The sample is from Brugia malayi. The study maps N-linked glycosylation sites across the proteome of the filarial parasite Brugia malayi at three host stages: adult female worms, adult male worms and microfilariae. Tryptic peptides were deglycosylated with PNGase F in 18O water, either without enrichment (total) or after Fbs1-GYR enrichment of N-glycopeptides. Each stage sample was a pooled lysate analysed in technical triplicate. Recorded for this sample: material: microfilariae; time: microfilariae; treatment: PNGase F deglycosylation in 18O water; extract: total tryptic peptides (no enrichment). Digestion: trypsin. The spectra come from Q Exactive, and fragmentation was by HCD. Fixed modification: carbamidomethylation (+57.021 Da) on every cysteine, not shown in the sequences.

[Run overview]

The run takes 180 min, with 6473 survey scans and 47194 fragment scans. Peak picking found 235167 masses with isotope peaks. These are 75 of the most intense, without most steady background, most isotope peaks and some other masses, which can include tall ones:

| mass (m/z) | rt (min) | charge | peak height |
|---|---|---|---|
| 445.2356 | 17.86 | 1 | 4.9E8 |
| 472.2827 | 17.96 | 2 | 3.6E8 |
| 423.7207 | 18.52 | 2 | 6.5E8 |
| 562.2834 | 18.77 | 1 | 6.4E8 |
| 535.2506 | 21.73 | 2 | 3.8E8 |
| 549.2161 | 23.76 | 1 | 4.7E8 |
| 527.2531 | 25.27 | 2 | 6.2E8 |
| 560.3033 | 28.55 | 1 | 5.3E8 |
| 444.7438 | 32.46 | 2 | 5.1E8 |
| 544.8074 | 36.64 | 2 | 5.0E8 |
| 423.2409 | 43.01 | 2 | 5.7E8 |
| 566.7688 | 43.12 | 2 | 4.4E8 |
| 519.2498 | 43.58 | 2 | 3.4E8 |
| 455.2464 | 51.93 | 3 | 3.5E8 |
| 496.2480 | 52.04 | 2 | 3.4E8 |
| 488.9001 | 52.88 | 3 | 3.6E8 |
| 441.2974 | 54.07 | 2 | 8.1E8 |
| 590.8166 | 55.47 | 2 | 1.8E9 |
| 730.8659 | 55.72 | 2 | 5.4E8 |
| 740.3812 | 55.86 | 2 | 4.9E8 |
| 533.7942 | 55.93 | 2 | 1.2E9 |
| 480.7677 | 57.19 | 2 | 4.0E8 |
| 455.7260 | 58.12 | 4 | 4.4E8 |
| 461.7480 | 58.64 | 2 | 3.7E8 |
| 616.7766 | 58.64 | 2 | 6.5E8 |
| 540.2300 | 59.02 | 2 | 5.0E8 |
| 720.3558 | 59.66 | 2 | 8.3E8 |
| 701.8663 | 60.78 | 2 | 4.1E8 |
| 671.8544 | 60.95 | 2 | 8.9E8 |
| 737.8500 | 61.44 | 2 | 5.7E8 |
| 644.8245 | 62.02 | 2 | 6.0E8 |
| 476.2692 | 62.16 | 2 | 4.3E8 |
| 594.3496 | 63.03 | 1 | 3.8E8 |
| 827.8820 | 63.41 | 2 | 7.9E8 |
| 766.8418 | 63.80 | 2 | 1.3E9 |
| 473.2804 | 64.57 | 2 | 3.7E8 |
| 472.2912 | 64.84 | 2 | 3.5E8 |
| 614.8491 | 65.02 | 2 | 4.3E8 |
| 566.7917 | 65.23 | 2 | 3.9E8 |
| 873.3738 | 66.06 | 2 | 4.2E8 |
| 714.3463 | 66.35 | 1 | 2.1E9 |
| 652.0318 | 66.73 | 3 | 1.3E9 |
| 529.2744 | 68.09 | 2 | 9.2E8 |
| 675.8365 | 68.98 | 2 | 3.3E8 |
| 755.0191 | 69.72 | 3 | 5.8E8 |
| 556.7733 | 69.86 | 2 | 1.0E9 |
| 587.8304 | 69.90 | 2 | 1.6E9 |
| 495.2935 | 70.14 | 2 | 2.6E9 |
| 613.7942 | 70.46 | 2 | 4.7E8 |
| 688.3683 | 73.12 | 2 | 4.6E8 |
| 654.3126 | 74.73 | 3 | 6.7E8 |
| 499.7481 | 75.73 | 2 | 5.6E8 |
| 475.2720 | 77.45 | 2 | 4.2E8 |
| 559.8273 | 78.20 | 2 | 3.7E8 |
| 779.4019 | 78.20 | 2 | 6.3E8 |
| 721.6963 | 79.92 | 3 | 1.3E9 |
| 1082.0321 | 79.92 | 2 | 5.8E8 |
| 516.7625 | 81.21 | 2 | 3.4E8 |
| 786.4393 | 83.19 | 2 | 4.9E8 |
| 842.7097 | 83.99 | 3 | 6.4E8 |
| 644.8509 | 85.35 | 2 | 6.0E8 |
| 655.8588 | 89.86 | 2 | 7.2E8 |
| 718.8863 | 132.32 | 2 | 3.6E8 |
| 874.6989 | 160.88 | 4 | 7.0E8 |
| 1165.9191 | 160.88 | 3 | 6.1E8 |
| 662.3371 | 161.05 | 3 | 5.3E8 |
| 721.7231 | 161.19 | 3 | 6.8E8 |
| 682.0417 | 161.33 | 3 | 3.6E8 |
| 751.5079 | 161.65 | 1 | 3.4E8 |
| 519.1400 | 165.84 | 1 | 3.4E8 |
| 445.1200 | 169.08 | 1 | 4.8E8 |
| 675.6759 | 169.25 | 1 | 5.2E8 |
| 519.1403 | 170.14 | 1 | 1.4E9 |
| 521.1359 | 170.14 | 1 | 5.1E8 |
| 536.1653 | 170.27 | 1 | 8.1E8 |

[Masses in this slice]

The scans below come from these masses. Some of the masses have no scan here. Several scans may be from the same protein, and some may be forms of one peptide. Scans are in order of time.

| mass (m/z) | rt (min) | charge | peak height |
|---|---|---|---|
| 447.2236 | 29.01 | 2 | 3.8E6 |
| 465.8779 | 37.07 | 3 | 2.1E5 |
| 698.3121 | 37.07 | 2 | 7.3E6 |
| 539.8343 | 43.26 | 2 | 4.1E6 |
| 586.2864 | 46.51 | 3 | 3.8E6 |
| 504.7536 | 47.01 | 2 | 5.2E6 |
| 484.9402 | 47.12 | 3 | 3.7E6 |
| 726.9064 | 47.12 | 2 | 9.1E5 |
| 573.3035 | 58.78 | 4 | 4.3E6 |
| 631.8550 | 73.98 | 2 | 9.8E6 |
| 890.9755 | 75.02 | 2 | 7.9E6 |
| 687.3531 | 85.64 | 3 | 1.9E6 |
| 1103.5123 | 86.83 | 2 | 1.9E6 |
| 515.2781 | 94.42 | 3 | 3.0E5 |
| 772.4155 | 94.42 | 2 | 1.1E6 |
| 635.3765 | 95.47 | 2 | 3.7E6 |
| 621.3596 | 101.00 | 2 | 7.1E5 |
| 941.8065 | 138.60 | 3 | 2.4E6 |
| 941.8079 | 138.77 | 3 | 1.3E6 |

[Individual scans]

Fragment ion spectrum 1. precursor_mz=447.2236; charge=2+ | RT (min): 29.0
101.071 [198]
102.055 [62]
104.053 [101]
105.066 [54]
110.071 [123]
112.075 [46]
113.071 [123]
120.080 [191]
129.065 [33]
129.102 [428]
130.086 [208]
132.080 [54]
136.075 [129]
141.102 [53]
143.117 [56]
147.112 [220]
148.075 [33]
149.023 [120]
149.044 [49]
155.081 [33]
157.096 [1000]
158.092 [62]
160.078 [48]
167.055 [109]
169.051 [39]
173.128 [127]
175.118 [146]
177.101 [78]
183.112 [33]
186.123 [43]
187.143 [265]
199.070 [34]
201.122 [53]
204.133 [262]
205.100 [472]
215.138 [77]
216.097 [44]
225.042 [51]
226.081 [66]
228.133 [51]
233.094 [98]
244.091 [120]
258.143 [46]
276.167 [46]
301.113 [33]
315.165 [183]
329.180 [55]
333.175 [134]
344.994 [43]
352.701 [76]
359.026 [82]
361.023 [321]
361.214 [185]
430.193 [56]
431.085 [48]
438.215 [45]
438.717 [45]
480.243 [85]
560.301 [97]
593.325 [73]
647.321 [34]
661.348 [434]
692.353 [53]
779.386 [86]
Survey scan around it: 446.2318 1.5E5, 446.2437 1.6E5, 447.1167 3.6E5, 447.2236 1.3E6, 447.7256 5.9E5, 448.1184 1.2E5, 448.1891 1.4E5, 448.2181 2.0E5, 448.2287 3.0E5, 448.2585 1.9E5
Leading candidate: TMTINEGK, probability 99%
From: Pre-mRNA-processing factor 19 (bma-prp-19, A0A0K0IYL2)
Peak identities: imm(E) 102.055, imm(M) 104.053, y1-H2O 129.102, y1-NH3 130.086, y1 147.112, y2-H2O 186.123, y2 204.133, a2 205.100, b2 233.094, int. NEG 301.113, y3-H2O 315.165, int. TIN 329.180, y3 333.175, y4-NH3 430.193, precursor-H2O^2 438.215, precursor-H2O^2+i 438.717, y5 560.301, y6 661.348

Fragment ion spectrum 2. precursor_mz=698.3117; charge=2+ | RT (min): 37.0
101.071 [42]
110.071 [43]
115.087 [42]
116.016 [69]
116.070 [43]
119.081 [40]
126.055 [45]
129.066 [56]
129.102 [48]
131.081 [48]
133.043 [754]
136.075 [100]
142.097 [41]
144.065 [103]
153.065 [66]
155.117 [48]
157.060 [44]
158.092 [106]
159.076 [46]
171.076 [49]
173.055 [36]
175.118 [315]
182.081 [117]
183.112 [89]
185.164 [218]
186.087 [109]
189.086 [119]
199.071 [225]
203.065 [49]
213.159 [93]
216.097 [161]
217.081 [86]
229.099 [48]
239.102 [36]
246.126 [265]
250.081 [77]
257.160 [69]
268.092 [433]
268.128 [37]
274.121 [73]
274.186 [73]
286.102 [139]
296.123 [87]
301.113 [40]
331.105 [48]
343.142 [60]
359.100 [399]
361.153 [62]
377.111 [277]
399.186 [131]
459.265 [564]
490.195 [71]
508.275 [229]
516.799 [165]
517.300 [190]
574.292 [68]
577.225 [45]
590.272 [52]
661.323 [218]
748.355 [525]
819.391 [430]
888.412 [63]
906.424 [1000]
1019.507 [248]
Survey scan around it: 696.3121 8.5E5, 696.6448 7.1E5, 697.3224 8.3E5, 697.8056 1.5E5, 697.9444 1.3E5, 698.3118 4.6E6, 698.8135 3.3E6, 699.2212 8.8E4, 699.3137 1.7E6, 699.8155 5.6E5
Leading candidate: DTCLSASSDGQVR, probability 99%
From: Pre-mRNA-processing factor 19 (bma-prp-19, A0A0K0IYL2)
Peak identities: imm(Q) 101.071, int. SA-CO 131.081, imm(C(cam)) 133.043, y1-NH3 158.092, int. SA 159.076, int. DG 173.055, y1 175.118, int. GQ 186.087, a2 189.086, b2-H2O 199.071, int. SD 203.065, b2 217.081, int. CL-CO 246.126, y2-NH3 257.160, int. CL 274.121, y2 274.186, int. DGQ 301.113, int. CLS-H2O 343.142, b3-H2O 359.100, int. CLS 361.153, b3 377.111, y4 459.265, b4 490.195, y5 574.292, b5 577.225, y11^2 590.272, y6 661.323, y7 748.355, y8 819.391, y9-H2O 888.412, y9 906.424, y10 1019.507

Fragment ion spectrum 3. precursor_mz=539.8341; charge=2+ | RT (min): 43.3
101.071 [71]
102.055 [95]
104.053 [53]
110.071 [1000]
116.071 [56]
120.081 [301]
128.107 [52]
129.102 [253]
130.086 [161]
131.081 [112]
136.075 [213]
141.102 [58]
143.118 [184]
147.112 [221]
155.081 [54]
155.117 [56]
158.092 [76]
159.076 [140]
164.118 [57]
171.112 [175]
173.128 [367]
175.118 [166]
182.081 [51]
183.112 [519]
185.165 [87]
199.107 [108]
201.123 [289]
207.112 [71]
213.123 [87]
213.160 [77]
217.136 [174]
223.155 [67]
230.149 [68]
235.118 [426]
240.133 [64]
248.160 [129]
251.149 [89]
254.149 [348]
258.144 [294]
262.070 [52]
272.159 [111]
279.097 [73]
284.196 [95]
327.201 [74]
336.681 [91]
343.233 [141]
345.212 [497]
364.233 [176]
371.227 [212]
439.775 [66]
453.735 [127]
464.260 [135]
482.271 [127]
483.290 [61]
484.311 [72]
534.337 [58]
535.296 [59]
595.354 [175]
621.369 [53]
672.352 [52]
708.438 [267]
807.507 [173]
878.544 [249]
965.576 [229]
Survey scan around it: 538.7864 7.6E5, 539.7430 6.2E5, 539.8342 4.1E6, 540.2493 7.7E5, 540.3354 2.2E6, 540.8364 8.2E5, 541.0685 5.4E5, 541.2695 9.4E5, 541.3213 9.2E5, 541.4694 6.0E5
Leading candidate: ISAVILHPTK, probability 99%
From: Pre-mRNA-processing factor 19 (bma-prp-19, A0A0K0IYL2)
Peak identities: imm(H) 110.071, y1-H2O 129.102, y1-NH3 130.086, int. SA-CO 131.081, int. AV-CO 143.118, y1 147.112, int. SA 159.076, int. AV 171.112, a2 173.128, b2-H2O 183.112, int. VI-CO 185.165, int. PT 199.107, b2 201.123, int. VI 213.160, int. LH-CO 223.155, y2-H2O 230.149, int. HP 235.118, int. SAV-H2O 240.133, y2 248.160, int. LH 251.149, b3-H2O 254.149, int. SAV 258.144, b3 272.159, int. AVI 284.196, y3-H2O 327.201, a4 343.233, y3 345.212, int. ILH 364.233, b4 371.227, y8^2 439.775, y4-H2O 464.260, y4 482.271, y9^2 483.290, b5 484.311, y5 595.354, y6 708.438, y7 807.507, y8 878.544, y9 965.576

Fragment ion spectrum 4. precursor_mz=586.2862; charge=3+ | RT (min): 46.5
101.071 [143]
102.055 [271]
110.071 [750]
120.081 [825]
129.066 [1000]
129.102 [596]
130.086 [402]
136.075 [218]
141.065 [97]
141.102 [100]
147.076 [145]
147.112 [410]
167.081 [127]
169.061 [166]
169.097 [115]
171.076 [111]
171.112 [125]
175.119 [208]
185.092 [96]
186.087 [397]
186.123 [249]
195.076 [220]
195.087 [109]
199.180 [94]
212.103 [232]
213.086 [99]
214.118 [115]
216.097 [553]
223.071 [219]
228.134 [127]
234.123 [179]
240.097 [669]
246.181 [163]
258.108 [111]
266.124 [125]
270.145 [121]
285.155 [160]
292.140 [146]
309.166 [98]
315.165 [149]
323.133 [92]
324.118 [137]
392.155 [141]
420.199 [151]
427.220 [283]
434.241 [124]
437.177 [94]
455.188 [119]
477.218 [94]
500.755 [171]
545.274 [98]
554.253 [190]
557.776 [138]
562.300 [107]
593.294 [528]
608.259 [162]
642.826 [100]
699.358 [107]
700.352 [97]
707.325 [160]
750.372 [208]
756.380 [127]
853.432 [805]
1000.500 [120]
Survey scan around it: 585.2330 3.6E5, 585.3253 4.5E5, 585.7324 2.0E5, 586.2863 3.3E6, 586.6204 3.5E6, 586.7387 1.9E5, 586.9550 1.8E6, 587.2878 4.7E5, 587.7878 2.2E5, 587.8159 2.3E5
Leading candidate: EQTNVANFPGHQGMVK, probability 99%
From: Pre-mRNA-processing factor 19 (bma-prp-19, A0A0K0IYL2)
Peak identities: imm(Q) 101.071, a1 102.055, imm(H) 110.071, imm(F) 120.081, y1-H2O 129.102, y1-NH3 130.086, y1 147.112, int. VA 171.112, int. AN 186.087, int. NV-CO 186.123, int. GH 195.087, int. NV 214.118, int. TN 216.097, b2-H2O 240.097, y2 246.181, b2 258.108, int. HQ 266.124, int. NVA 285.155, int. PGH 292.140, int. TNV 315.165, int. PGHQ 420.199, y8^2 427.220, y4 434.241, b4-H2O 455.188, int. PGHQG 477.218, y9^2 500.755, y5-NH3 545.274, b5-H2O 554.253, y10^2 557.776, y5 562.300, y11^2 593.294, int. PGHQGM 608.259, y12^2 642.826, y6 699.358, y14^2 750.372, y7 756.380, y8 853.432, y9 1000.500

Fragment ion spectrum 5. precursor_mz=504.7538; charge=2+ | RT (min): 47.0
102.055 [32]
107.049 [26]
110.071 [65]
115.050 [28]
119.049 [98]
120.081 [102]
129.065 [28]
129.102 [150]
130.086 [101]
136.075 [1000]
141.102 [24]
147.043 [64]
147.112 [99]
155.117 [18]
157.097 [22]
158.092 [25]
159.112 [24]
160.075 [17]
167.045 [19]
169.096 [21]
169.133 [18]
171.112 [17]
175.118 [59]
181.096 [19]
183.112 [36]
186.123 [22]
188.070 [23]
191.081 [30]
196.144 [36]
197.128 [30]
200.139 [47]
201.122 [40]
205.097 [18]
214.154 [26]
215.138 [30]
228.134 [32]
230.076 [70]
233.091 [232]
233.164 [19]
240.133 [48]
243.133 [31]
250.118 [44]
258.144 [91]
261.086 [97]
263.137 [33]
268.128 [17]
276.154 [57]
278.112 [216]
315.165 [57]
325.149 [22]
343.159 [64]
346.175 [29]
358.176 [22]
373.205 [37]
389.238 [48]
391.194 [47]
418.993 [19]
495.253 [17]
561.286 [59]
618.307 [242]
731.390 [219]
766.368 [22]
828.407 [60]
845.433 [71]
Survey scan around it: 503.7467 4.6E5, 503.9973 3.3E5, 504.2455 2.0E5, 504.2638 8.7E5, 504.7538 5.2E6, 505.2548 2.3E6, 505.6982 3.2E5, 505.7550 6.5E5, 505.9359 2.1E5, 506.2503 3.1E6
Leading candidate: YNLGGDLEK, probability 99%
From: Splicing factor 3B subunit 6 (bma-sftb-6, A0A0J9YA38)
Peak identities: imm(E) 102.055, int. GG 115.050, y1-H2O 129.102, y1-NH3 130.086, imm(Y) 136.075, y1 147.112, int. LG 171.112, int. NL-CO 200.139, int. LE-CO 215.138, int. NL 228.134, int. GGD 230.076, int. LE 243.133, a2 250.118, y2-H2O 258.144, b2-NH3 261.086, y2 276.154, b2 278.112, int. LGGD 343.159, y3 389.238, b3 391.194, y5 561.286, y6 618.307, y7 731.390, y8-NH3 828.407, y8 845.433

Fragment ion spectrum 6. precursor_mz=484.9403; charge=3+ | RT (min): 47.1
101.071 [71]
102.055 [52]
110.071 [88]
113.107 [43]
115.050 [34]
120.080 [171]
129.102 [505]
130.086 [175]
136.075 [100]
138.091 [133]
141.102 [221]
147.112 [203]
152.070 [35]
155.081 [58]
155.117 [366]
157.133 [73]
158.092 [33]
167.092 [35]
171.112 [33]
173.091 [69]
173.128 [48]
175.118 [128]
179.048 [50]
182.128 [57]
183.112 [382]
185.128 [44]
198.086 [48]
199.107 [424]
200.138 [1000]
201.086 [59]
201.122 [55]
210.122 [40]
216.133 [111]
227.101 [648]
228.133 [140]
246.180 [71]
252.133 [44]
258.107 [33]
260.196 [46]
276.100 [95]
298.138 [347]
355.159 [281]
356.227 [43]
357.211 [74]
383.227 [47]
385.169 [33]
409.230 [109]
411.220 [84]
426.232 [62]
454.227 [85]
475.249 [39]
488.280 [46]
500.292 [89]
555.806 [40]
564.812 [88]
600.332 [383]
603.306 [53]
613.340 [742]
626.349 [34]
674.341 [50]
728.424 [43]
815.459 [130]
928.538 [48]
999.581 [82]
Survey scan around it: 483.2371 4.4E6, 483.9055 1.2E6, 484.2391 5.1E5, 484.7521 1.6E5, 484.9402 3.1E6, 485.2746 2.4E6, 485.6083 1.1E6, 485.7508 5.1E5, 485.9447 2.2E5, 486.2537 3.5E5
Leading candidate: NLPEALSKPEQVK, probability 99%
From: Pre-mRNA-processing factor 19 (bma-prp-19, A0A0K0IYL2)
Peak identities: imm(Q) 101.071, imm(E) 102.055, y1-H2O 129.102, y1-NH3 130.086, y1 147.112, a2 200.138, b2-H2O 210.122, b2 228.133, y2 246.180, int. PEA 298.138, int. PEQ 355.159, y3-H2O 356.227, y3-NH3 357.211, y11^3 409.230, int. LPEA 411.220, a4 426.232, b4 454.227, y9^2 500.292, y10-H2O^2 555.806, y10^2 564.812, y5 600.332, y11^2 613.340, int. PEALSK 626.349, y6 728.424, y7 815.459, y8 928.538, y9 999.581

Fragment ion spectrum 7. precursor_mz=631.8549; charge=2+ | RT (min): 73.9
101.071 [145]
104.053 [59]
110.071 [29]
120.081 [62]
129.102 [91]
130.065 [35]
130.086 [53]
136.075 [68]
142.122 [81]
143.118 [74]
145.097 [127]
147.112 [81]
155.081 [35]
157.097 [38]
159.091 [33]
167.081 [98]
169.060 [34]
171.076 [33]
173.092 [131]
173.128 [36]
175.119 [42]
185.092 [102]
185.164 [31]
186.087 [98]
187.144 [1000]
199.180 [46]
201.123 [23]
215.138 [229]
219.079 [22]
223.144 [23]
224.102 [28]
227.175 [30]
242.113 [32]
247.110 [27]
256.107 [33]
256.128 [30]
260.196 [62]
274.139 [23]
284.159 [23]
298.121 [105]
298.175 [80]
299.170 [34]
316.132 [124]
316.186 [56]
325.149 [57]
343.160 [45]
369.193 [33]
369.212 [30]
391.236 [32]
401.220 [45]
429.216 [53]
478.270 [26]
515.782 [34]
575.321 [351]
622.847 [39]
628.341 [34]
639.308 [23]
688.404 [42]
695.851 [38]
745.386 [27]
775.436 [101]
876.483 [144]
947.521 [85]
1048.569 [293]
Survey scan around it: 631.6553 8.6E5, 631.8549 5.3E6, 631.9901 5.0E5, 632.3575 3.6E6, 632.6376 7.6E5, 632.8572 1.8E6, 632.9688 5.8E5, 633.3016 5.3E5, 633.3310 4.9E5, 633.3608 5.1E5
Leading candidate: TITATSIPSMLK, probability 99%
From: Pre-mRNA-processing factor 19 (bma-prp-19, A0A0K0IYL2)
Peak identities: imm(M) 104.053, y1-H2O 129.102, y1-NH3 130.086, int. TA-CO 145.097, y1 147.112, int. TA-H2O 155.081, int. PS-CO 157.097, int. PS-H2O 167.081, int. TA 173.092, int. SI-CO 173.128, int. PS 185.092, a2 187.144, int. SI 201.123, b2 215.138, int. SM 219.079, int. TAT-H2O 256.128, y2 260.196, int. TAT 274.139, int. PSM-H2O 298.121, b3-H2O 298.175, int. PSM 316.132, b3 316.186, b4-H2O 369.212, y3 391.236, int. IPSM 429.216, y4 478.270, y10-H2O^2 515.782, y5 575.321, precursor-H2O^2 622.847, y6 688.404, y7 775.436, y8 876.483, y9 947.521, y10 1048.569

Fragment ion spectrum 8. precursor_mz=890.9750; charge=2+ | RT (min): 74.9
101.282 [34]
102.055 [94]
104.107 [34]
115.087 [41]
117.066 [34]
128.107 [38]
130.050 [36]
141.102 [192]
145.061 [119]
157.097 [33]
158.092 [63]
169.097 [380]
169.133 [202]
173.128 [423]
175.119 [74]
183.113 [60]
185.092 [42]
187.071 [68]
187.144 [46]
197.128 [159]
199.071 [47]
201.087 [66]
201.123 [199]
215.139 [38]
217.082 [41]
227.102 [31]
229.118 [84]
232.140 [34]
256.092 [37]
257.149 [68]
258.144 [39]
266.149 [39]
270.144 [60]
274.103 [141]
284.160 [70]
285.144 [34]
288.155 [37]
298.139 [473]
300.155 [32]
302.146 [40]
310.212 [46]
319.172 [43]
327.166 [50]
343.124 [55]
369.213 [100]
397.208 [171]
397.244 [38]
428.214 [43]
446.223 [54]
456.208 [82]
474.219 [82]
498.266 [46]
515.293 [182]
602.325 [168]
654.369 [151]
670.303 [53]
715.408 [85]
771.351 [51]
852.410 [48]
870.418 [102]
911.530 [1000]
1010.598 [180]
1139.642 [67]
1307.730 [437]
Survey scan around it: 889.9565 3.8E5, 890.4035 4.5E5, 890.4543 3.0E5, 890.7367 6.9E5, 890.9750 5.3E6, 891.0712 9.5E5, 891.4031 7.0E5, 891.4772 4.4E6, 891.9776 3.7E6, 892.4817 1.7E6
Leading candidate: SISGEPAEVPVLSPVSGR, probability 99%
From: Pre-mRNA-processing factor 19 (bma-prp-19, A0A0K0IYL2)
Peak identities: imm(E) 102.055, int. SG-CO 117.066, int. PA-CO 141.102, int. SG 145.061, int. SP-CO 157.097, y1-NH3 158.092, int. PA 169.097, int. VP-CO 169.133, a2 173.128, y1 175.119, b2-H2O 183.113, int. SP 185.092, int. GE 187.071, int. VP 197.128, int. AE 201.087, b2 201.123, int. EP 227.102, int. EV 229.118, y2 232.140, int. SGE-H2O 256.092, int. ISG 258.144, int. SPV-H2O 266.149, b3-H2O 270.144, int. SGE 274.103, int. SPV 284.160, b3 288.155, int. EPA 298.139, int. AEV 300.155, y3-NH3 302.146, int. PVL 310.212, y3 319.172, b4-H2O 327.166, int. PAEV 397.208, int. PVLS 397.244, a5 446.223, b5-H2O 456.208, b5 474.219, y5-NH3 498.266, y5 515.293, y6 602.325, y13^2 654.369, y7 715.408, b8 771.351, b9-H2O 852.410, b9 870.418, y9 911.530, y10 1010.598, y11 1139.642, y13 1307.730

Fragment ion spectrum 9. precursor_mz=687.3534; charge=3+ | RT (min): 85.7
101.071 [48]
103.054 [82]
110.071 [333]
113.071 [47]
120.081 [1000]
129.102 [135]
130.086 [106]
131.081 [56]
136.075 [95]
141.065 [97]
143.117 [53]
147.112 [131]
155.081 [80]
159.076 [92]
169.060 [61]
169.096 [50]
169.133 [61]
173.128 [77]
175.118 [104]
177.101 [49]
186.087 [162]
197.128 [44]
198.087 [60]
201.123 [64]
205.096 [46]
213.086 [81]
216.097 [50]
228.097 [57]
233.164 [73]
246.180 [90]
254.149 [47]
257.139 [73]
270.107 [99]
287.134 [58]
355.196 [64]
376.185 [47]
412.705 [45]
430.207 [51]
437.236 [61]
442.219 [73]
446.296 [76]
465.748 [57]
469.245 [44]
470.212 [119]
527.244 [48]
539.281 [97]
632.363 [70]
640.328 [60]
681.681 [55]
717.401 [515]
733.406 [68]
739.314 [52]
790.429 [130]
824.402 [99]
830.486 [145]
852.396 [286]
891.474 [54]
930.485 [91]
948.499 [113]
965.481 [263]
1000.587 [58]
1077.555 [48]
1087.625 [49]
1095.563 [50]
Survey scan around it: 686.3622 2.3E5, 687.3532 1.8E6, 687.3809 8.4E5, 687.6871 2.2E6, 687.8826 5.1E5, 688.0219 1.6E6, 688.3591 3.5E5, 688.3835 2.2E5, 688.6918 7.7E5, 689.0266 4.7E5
Leading candidate: GQFHPDGLIFGTGTADSIVK, probability 99%
From: Pre-mRNA-processing factor 19 (bma-prp-19, A0A0K0IYL2)
Peak identities: imm(Q) 101.071, imm(H) 110.071, imm(F) 120.081, y1-H2O 129.102, y1-NH3 130.086, int. GT-CO 131.081, int. GT-H2O 141.065, y1 147.112, int. GT 159.076, b2-NH3 169.060, int. SI-CO 173.128, int. FG-CO 177.101, b2 186.087, int. GTG-H2O 198.087, int. SI 201.123, int. FG 205.096, int. PD 213.086, int. GTG 216.097, y2 246.180, int. PDG 270.107, y9-H2O^2 437.236, a4 442.219, y4 446.296, y10-H2O^2 465.748, b4 470.212, y11-H2O^2 539.281, y6 632.363, precursor-NH3^3 681.681, y7 733.406, b7 739.314, y8 790.429, a8 824.402, b8 852.396, y9 891.474, y10-H2O 930.485, y10 948.499, b9 965.481, y11-H2O 1077.555, y11 1095.563

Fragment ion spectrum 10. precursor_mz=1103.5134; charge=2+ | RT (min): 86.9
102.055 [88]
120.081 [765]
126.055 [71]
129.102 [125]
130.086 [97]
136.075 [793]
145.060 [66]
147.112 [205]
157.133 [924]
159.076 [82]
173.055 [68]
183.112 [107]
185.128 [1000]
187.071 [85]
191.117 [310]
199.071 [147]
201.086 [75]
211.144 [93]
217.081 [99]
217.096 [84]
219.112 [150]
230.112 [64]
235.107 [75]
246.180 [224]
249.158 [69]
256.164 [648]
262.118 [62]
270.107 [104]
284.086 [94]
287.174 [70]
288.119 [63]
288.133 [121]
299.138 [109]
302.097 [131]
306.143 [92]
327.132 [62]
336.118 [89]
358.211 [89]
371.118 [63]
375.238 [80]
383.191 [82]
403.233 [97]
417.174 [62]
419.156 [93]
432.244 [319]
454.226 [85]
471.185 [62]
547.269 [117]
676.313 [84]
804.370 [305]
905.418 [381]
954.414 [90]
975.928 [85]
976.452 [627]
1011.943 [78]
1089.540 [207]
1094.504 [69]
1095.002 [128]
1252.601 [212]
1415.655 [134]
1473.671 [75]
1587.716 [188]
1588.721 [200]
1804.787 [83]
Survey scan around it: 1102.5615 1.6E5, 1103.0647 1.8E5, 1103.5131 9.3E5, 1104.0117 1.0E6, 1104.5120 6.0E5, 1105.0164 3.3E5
Leading candidate: AIAFSEN[Deamidated]GYYLATGAEDGEVK, probability 75%
From: Pre-mRNA-processing factor 19 (bma-prp-19, A0A0K0IYL2), if the peptide is right
Peak identities: imm(E) 102.055, imm(F) 120.081, y1-H2O 129.102, y1-NH3 130.086, imm(Y) 136.075, int. N[Deamidated]G-CO 145.060, y1 147.112, a2 157.133, int. TG 159.076, int. N[Deamidated]G 173.055, b2 185.128, int. GE 187.071, int. AF-CO 191.117, int. SE-H2O 199.071, int. AE 201.086, int. SE 217.081, int. FS-H2O 217.096, int. AF 219.112, int. ATG 230.112, int. FS 235.107, y2 246.180, b3 256.164, int. EN[Deamidated]G-H2O 284.086, int. AFS-H2O 288.133, int. YY-CO 299.138, int. EN[Deamidated]G 302.097, int. AFS 306.143, int. YY 327.132, int. N[Deamidated]GY 336.118, a4 375.238, b4 403.233, y4 432.244, y5 547.269, y6 676.313, y8 804.370, y9 905.418, b9 954.414, y18^2 975.928, y10 976.452, y11 1089.540, precursor-H2O^2 1094.504, precursor-NH3^2 1095.002, y12 1252.601, y13 1415.655, y15 1587.716, y15+i 1588.721

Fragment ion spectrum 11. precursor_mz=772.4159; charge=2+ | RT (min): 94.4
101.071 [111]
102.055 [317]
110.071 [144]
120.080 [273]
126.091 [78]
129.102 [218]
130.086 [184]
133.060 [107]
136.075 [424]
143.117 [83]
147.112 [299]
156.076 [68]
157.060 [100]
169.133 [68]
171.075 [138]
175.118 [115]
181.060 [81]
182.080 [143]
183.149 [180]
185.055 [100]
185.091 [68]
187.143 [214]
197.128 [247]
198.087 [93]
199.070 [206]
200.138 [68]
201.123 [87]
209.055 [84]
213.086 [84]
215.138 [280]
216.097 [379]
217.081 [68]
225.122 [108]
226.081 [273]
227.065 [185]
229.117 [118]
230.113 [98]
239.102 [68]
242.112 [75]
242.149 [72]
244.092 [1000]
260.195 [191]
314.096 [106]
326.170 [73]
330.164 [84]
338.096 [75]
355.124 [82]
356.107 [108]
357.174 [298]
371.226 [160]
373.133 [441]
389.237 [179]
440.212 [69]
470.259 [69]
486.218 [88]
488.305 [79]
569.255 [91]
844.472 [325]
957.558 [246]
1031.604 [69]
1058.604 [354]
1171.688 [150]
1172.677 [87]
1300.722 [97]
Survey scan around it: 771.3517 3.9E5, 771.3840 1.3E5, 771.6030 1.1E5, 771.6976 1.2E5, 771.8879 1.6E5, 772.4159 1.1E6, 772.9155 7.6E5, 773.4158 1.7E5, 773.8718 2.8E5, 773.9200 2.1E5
Leading candidate: NEELTIDQLVEIK, probability 99%
From: Pre-mRNA-processing factor 19 (bma-prp-19, A0A0K0IYL2)
Peak identities: imm(Q) 101.071, imm(E) 102.055, y1-H2O 129.102, y1-NH3 130.086, y1 147.112, int. LT-CO 187.143, int. LT-H2O 197.128, int. ID-CO 201.123, int. LT 215.138, a2 216.097, b2-H2O 226.081, b2-NH3 227.065, int. ID 229.117, int. QL 242.149, b2 244.092, y2 260.195, int. TID 330.164, b3-H2O 355.124, b3-NH3 356.107, int. IDQ 357.174, y3-H2O 371.226, b3 373.133, y3 389.237, int. IDQL 470.259, b4 486.218, y4 488.305, b5-H2O 569.255, y7 844.472, y8 957.558, y9 1058.604, y10 1171.688, y11 1300.722

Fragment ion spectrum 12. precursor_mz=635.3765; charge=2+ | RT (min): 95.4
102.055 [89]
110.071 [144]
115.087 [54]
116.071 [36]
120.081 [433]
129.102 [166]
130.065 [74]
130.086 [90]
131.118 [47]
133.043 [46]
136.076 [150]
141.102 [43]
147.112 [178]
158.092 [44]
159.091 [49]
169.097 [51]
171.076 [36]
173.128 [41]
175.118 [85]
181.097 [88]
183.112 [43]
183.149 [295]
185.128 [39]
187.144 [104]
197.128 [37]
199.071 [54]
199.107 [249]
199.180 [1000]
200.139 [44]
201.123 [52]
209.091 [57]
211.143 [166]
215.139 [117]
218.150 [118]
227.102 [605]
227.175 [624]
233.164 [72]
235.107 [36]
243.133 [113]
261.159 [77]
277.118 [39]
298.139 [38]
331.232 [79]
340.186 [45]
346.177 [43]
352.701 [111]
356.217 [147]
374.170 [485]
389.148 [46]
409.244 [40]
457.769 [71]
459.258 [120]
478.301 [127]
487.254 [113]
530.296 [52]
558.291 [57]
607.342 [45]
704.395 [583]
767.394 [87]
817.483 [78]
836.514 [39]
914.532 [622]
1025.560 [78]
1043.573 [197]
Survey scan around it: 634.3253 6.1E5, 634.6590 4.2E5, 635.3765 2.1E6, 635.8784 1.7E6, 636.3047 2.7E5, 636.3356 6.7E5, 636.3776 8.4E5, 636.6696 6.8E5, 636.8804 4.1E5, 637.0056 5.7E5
Leading candidate: ILEPLPEFLAK, probability 99%
From: leucine--tRNA ligase (bma-lars-1, A0A0J9XTF3)
Peak identities: imm(E) 102.055, imm(F) 120.081, y1-H2O 129.102, y1-NH3 130.086, y1 147.112, int. PL-CO 183.149, int. LA 185.128, int. EP-CO 199.107, a2 199.180, y2-H2O 200.139, y2-NH3 201.123, int. EP-H2O 209.091, int. PL 211.143, int. LE-CO 215.139, y2 218.150, int. EP 227.102, b2 227.175, int. FL-CO 233.164, int. LE 243.133, int. FL 261.159, int. EF 277.118, y3 331.232, int. LEP 340.186, y6^2 352.701, b3 356.217, int. PEF 374.170, y7^2 409.244, y8^2 457.769, y4 478.301, int. LPEF 487.254, int. PEFLA 558.291, y5 607.342, y6 704.395, y7 817.483, y8 914.532, y9-H2O 1025.560, y9 1043.573

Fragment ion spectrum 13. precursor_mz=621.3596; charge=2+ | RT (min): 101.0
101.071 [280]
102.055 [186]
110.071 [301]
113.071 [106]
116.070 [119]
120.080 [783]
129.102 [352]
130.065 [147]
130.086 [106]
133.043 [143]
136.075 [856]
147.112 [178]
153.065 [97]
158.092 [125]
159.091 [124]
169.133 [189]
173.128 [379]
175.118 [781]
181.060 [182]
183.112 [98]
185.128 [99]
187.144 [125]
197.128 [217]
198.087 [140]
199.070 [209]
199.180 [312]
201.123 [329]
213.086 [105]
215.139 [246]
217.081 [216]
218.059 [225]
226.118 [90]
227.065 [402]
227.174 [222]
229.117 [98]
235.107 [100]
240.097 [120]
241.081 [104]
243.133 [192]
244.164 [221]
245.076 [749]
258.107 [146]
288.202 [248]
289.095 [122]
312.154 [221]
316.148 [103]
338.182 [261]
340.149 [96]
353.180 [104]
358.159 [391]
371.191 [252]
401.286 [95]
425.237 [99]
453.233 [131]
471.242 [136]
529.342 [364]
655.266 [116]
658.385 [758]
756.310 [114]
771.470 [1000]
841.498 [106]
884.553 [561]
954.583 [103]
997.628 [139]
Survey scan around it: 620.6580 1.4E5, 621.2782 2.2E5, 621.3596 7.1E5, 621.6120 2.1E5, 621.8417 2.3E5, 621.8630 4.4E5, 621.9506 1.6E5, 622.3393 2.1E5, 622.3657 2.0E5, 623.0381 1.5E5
Leading candidate: EDILLEQLIR, probability 99%
From: Bm1774 (Bm1774, A0A0H5SQ63)
Peak identities: imm(Q) 101.071, a1 102.055, y1-NH3 158.092, y1 175.118, int. IL-CO 199.180, int. DI-CO 201.123, int. LE-CO 215.139, a2 217.081, b2-H2O 227.065, int. IL 227.174, int. DI 229.117, int. EQ-H2O 240.097, int. LE 243.133, b2 245.076, int. EQ 258.107, y2 288.202, b3-H2O 340.149, int. LEQ-H2O 353.180, b3 358.159, int. LEQ 371.191, y3 401.286, b4-H2O 453.233, b4 471.242, y4 529.342, y5 658.385, y6 771.470, y7 884.553, y8 997.628

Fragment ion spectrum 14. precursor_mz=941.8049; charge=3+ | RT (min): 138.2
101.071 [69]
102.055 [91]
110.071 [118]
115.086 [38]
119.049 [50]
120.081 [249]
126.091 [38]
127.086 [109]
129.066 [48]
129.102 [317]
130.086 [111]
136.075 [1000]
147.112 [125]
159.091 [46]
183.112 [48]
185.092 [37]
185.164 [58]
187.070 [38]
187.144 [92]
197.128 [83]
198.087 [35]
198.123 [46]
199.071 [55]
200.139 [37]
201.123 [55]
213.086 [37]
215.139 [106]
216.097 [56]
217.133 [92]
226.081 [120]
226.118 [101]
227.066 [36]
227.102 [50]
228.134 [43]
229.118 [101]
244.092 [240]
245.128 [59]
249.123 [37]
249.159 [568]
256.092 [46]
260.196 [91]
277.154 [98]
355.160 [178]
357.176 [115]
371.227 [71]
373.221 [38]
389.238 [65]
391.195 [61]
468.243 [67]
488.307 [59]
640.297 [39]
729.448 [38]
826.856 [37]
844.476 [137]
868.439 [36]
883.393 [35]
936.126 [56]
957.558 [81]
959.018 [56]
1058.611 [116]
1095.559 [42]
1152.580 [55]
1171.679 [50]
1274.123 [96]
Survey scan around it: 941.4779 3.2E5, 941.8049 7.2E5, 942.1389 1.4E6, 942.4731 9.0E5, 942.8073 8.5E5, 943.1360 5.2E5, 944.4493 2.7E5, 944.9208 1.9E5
Compared with scan 11, the neutral mass is about 1279.58 Da heavier. Shared peaks include that scan's y1, y2, y3, y4, y7, y8, y9 and y10.
Leading candidate: YINENGTDPFKN[Deamidated]EELTIDQLVEIK, probability 90%
From: Pre-mRNA-processing factor 19 (bma-prp-19, A0A0K0IYL2)
Peak identities: imm(Q) 101.071, imm(E) 102.055, imm(F) 120.081, y1-H2O 129.102, y1-NH3 130.086, imm(Y) 136.075, y1 147.112, int. DP-CO 185.092, int. LT-CO 187.144, int. LT-H2O 197.128, int. IN-CO 200.139, int. ID-CO 201.123, int. DP 213.086, int. LT 215.139, int. NE-CO 216.097, int. PF-CO 217.133, int. NE-H2O 226.081, int. IN 228.134, int. ID 229.118, int. NE 244.092, int. PF 245.128, a2 249.159, y2 260.196, b2 277.154, int. INE 357.176, y3-H2O 371.227, int. PFK 373.221, y3 389.238, b3 391.195, y4 488.307, b11^2 640.297, y6 729.448, b14^2 826.856, y7 844.476, b15^2 883.393, precursor-NH3^3 936.126, y8 957.558, y16^2 959.018, y9 1058.611, y19^2 1095.559, y20^2 1152.580, y10 1171.679, y22^2 1274.123

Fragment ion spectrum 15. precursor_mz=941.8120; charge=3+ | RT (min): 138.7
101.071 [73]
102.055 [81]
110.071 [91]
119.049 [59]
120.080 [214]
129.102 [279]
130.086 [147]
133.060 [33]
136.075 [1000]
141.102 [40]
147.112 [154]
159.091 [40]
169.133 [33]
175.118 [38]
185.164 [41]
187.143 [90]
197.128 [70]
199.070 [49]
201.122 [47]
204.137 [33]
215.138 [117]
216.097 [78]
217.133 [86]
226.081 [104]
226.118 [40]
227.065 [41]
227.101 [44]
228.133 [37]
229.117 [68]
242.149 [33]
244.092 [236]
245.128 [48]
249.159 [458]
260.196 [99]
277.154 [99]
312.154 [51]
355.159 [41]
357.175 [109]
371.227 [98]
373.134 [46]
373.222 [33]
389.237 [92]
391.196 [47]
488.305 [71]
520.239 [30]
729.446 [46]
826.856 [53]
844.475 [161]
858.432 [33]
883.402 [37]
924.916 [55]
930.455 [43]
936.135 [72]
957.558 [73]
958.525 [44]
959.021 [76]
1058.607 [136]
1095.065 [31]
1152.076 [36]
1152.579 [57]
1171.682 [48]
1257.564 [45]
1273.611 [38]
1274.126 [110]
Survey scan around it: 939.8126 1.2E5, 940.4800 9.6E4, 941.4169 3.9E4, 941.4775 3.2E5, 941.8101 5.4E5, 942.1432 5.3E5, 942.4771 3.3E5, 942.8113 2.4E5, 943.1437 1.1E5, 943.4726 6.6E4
The same precursor as scan 14. A modification may sit on another residue here, which would move the fragments between the two sites. The peaks in common include scan 14's y4, y6, y7, y8, y9, y10, y20^2 and y22^2.
Leading candidate: YINEN[Deamidated]GTDPFKNEELTIDQLVEIK, probability 80%; or YINENGTDPFKNEELTIDQLVEIK isolated at M+1, probability 10%
From: Pre-mRNA-processing factor 19 (bma-prp-19, A0A0K0IYL2)
Peak identities, taking the likeliest candidate: imm(Q) 101.071, imm(E) 102.055, imm(F) 120.080, y1-H2O 129.102, y1-NH3 130.086, imm(Y) 136.075, y1 147.112, int. LT-CO 187.143, int. LT-H2O 197.128, int. ID-CO 201.122, int. LT 215.138, int. NE-CO 216.097, int. PF-CO 217.133, int. NE-H2O 226.081, int. IN 228.133, int. ID 229.117, int. QL 242.149, int. NE 244.092, int. PF 245.128, a2 249.159, y2 260.196, b2 277.154, int. INE 357.175, y3-H2O 371.227, int. NEE 373.134, int. PFK 373.222, y3 389.237, b3 391.196, y4 488.305, b4 520.239, y6 729.446, b14^2 826.856, y7 844.475, b15^2 883.402, b16-H2O^2 924.916, y8 957.558, y16^2 958.525, y16^2+i 959.021, y9 1058.607, y19^2 1095.065, y20^2 1152.579, y10 1171.682, y22^2 1274.126

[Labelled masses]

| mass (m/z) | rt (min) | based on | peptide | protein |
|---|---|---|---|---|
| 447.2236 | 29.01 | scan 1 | TMTINEGK | bma-prp-19 |
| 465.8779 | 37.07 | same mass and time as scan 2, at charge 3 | DTCLSASSDGQVR | bma-prp-19 |
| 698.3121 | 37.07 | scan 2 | DTCLSASSDGQVR | bma-prp-19 |
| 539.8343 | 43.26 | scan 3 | ISAVILHPTK | bma-prp-19 |
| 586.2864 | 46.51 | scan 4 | EQTNVANFPGHQGMVK | bma-prp-19 |
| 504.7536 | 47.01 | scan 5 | YNLGGDLEK | bma-sftb-6 |
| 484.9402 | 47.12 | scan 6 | NLPEALSKPEQVK | bma-prp-19 |
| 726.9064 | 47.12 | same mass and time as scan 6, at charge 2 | NLPEALSKPEQVK | bma-prp-19 |
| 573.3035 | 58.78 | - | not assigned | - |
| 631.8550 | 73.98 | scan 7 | TITATSIPSMLK | bma-prp-19 |
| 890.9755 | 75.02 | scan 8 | SISGEPAEVPVLSPVSGR | bma-prp-19 |
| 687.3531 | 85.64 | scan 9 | GQFHPDGLIFGTGTADSIVK | bma-prp-19 |
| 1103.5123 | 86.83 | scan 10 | AIAFSEN[Deamidated]GYYLATGAEDGEVK (uncertain) | bma-prp-19, if the peptide is right |
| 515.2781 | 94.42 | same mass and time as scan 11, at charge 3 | NEELTIDQLVEIK | bma-prp-19 |
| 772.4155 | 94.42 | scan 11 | NEELTIDQLVEIK | bma-prp-19 |
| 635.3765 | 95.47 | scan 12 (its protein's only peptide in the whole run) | ILEPLPEFLAK | bma-lars-1 (rests on one peptide) |
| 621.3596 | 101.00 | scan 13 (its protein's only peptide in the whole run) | EDILLEQLIR | Bm1774 (A0A0H5SQ63) (rests on one peptide) |
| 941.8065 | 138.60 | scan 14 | YINENGTDPFKN[Deamidated]EELTIDQLVEIK | bma-prp-19 |
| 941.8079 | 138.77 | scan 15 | YINEN[Deamidated]GTDPFKNEELTIDQLVEIK (uncertain) | bma-prp-19 |

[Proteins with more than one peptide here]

- Scans 1, 2, 3, 4, 6, 7, 8, 9, 11, 14 and 15: 10 peptides of Pre-mRNA-processing factor 19 (bma-prp-19, A0A0K0IYL2). These scans cover residues 8-25, 35-58, 68-79, 187-199, 258-280, 348-367, 373-388 and 421-428 of its 500 residues. Scan 10 may belong here too.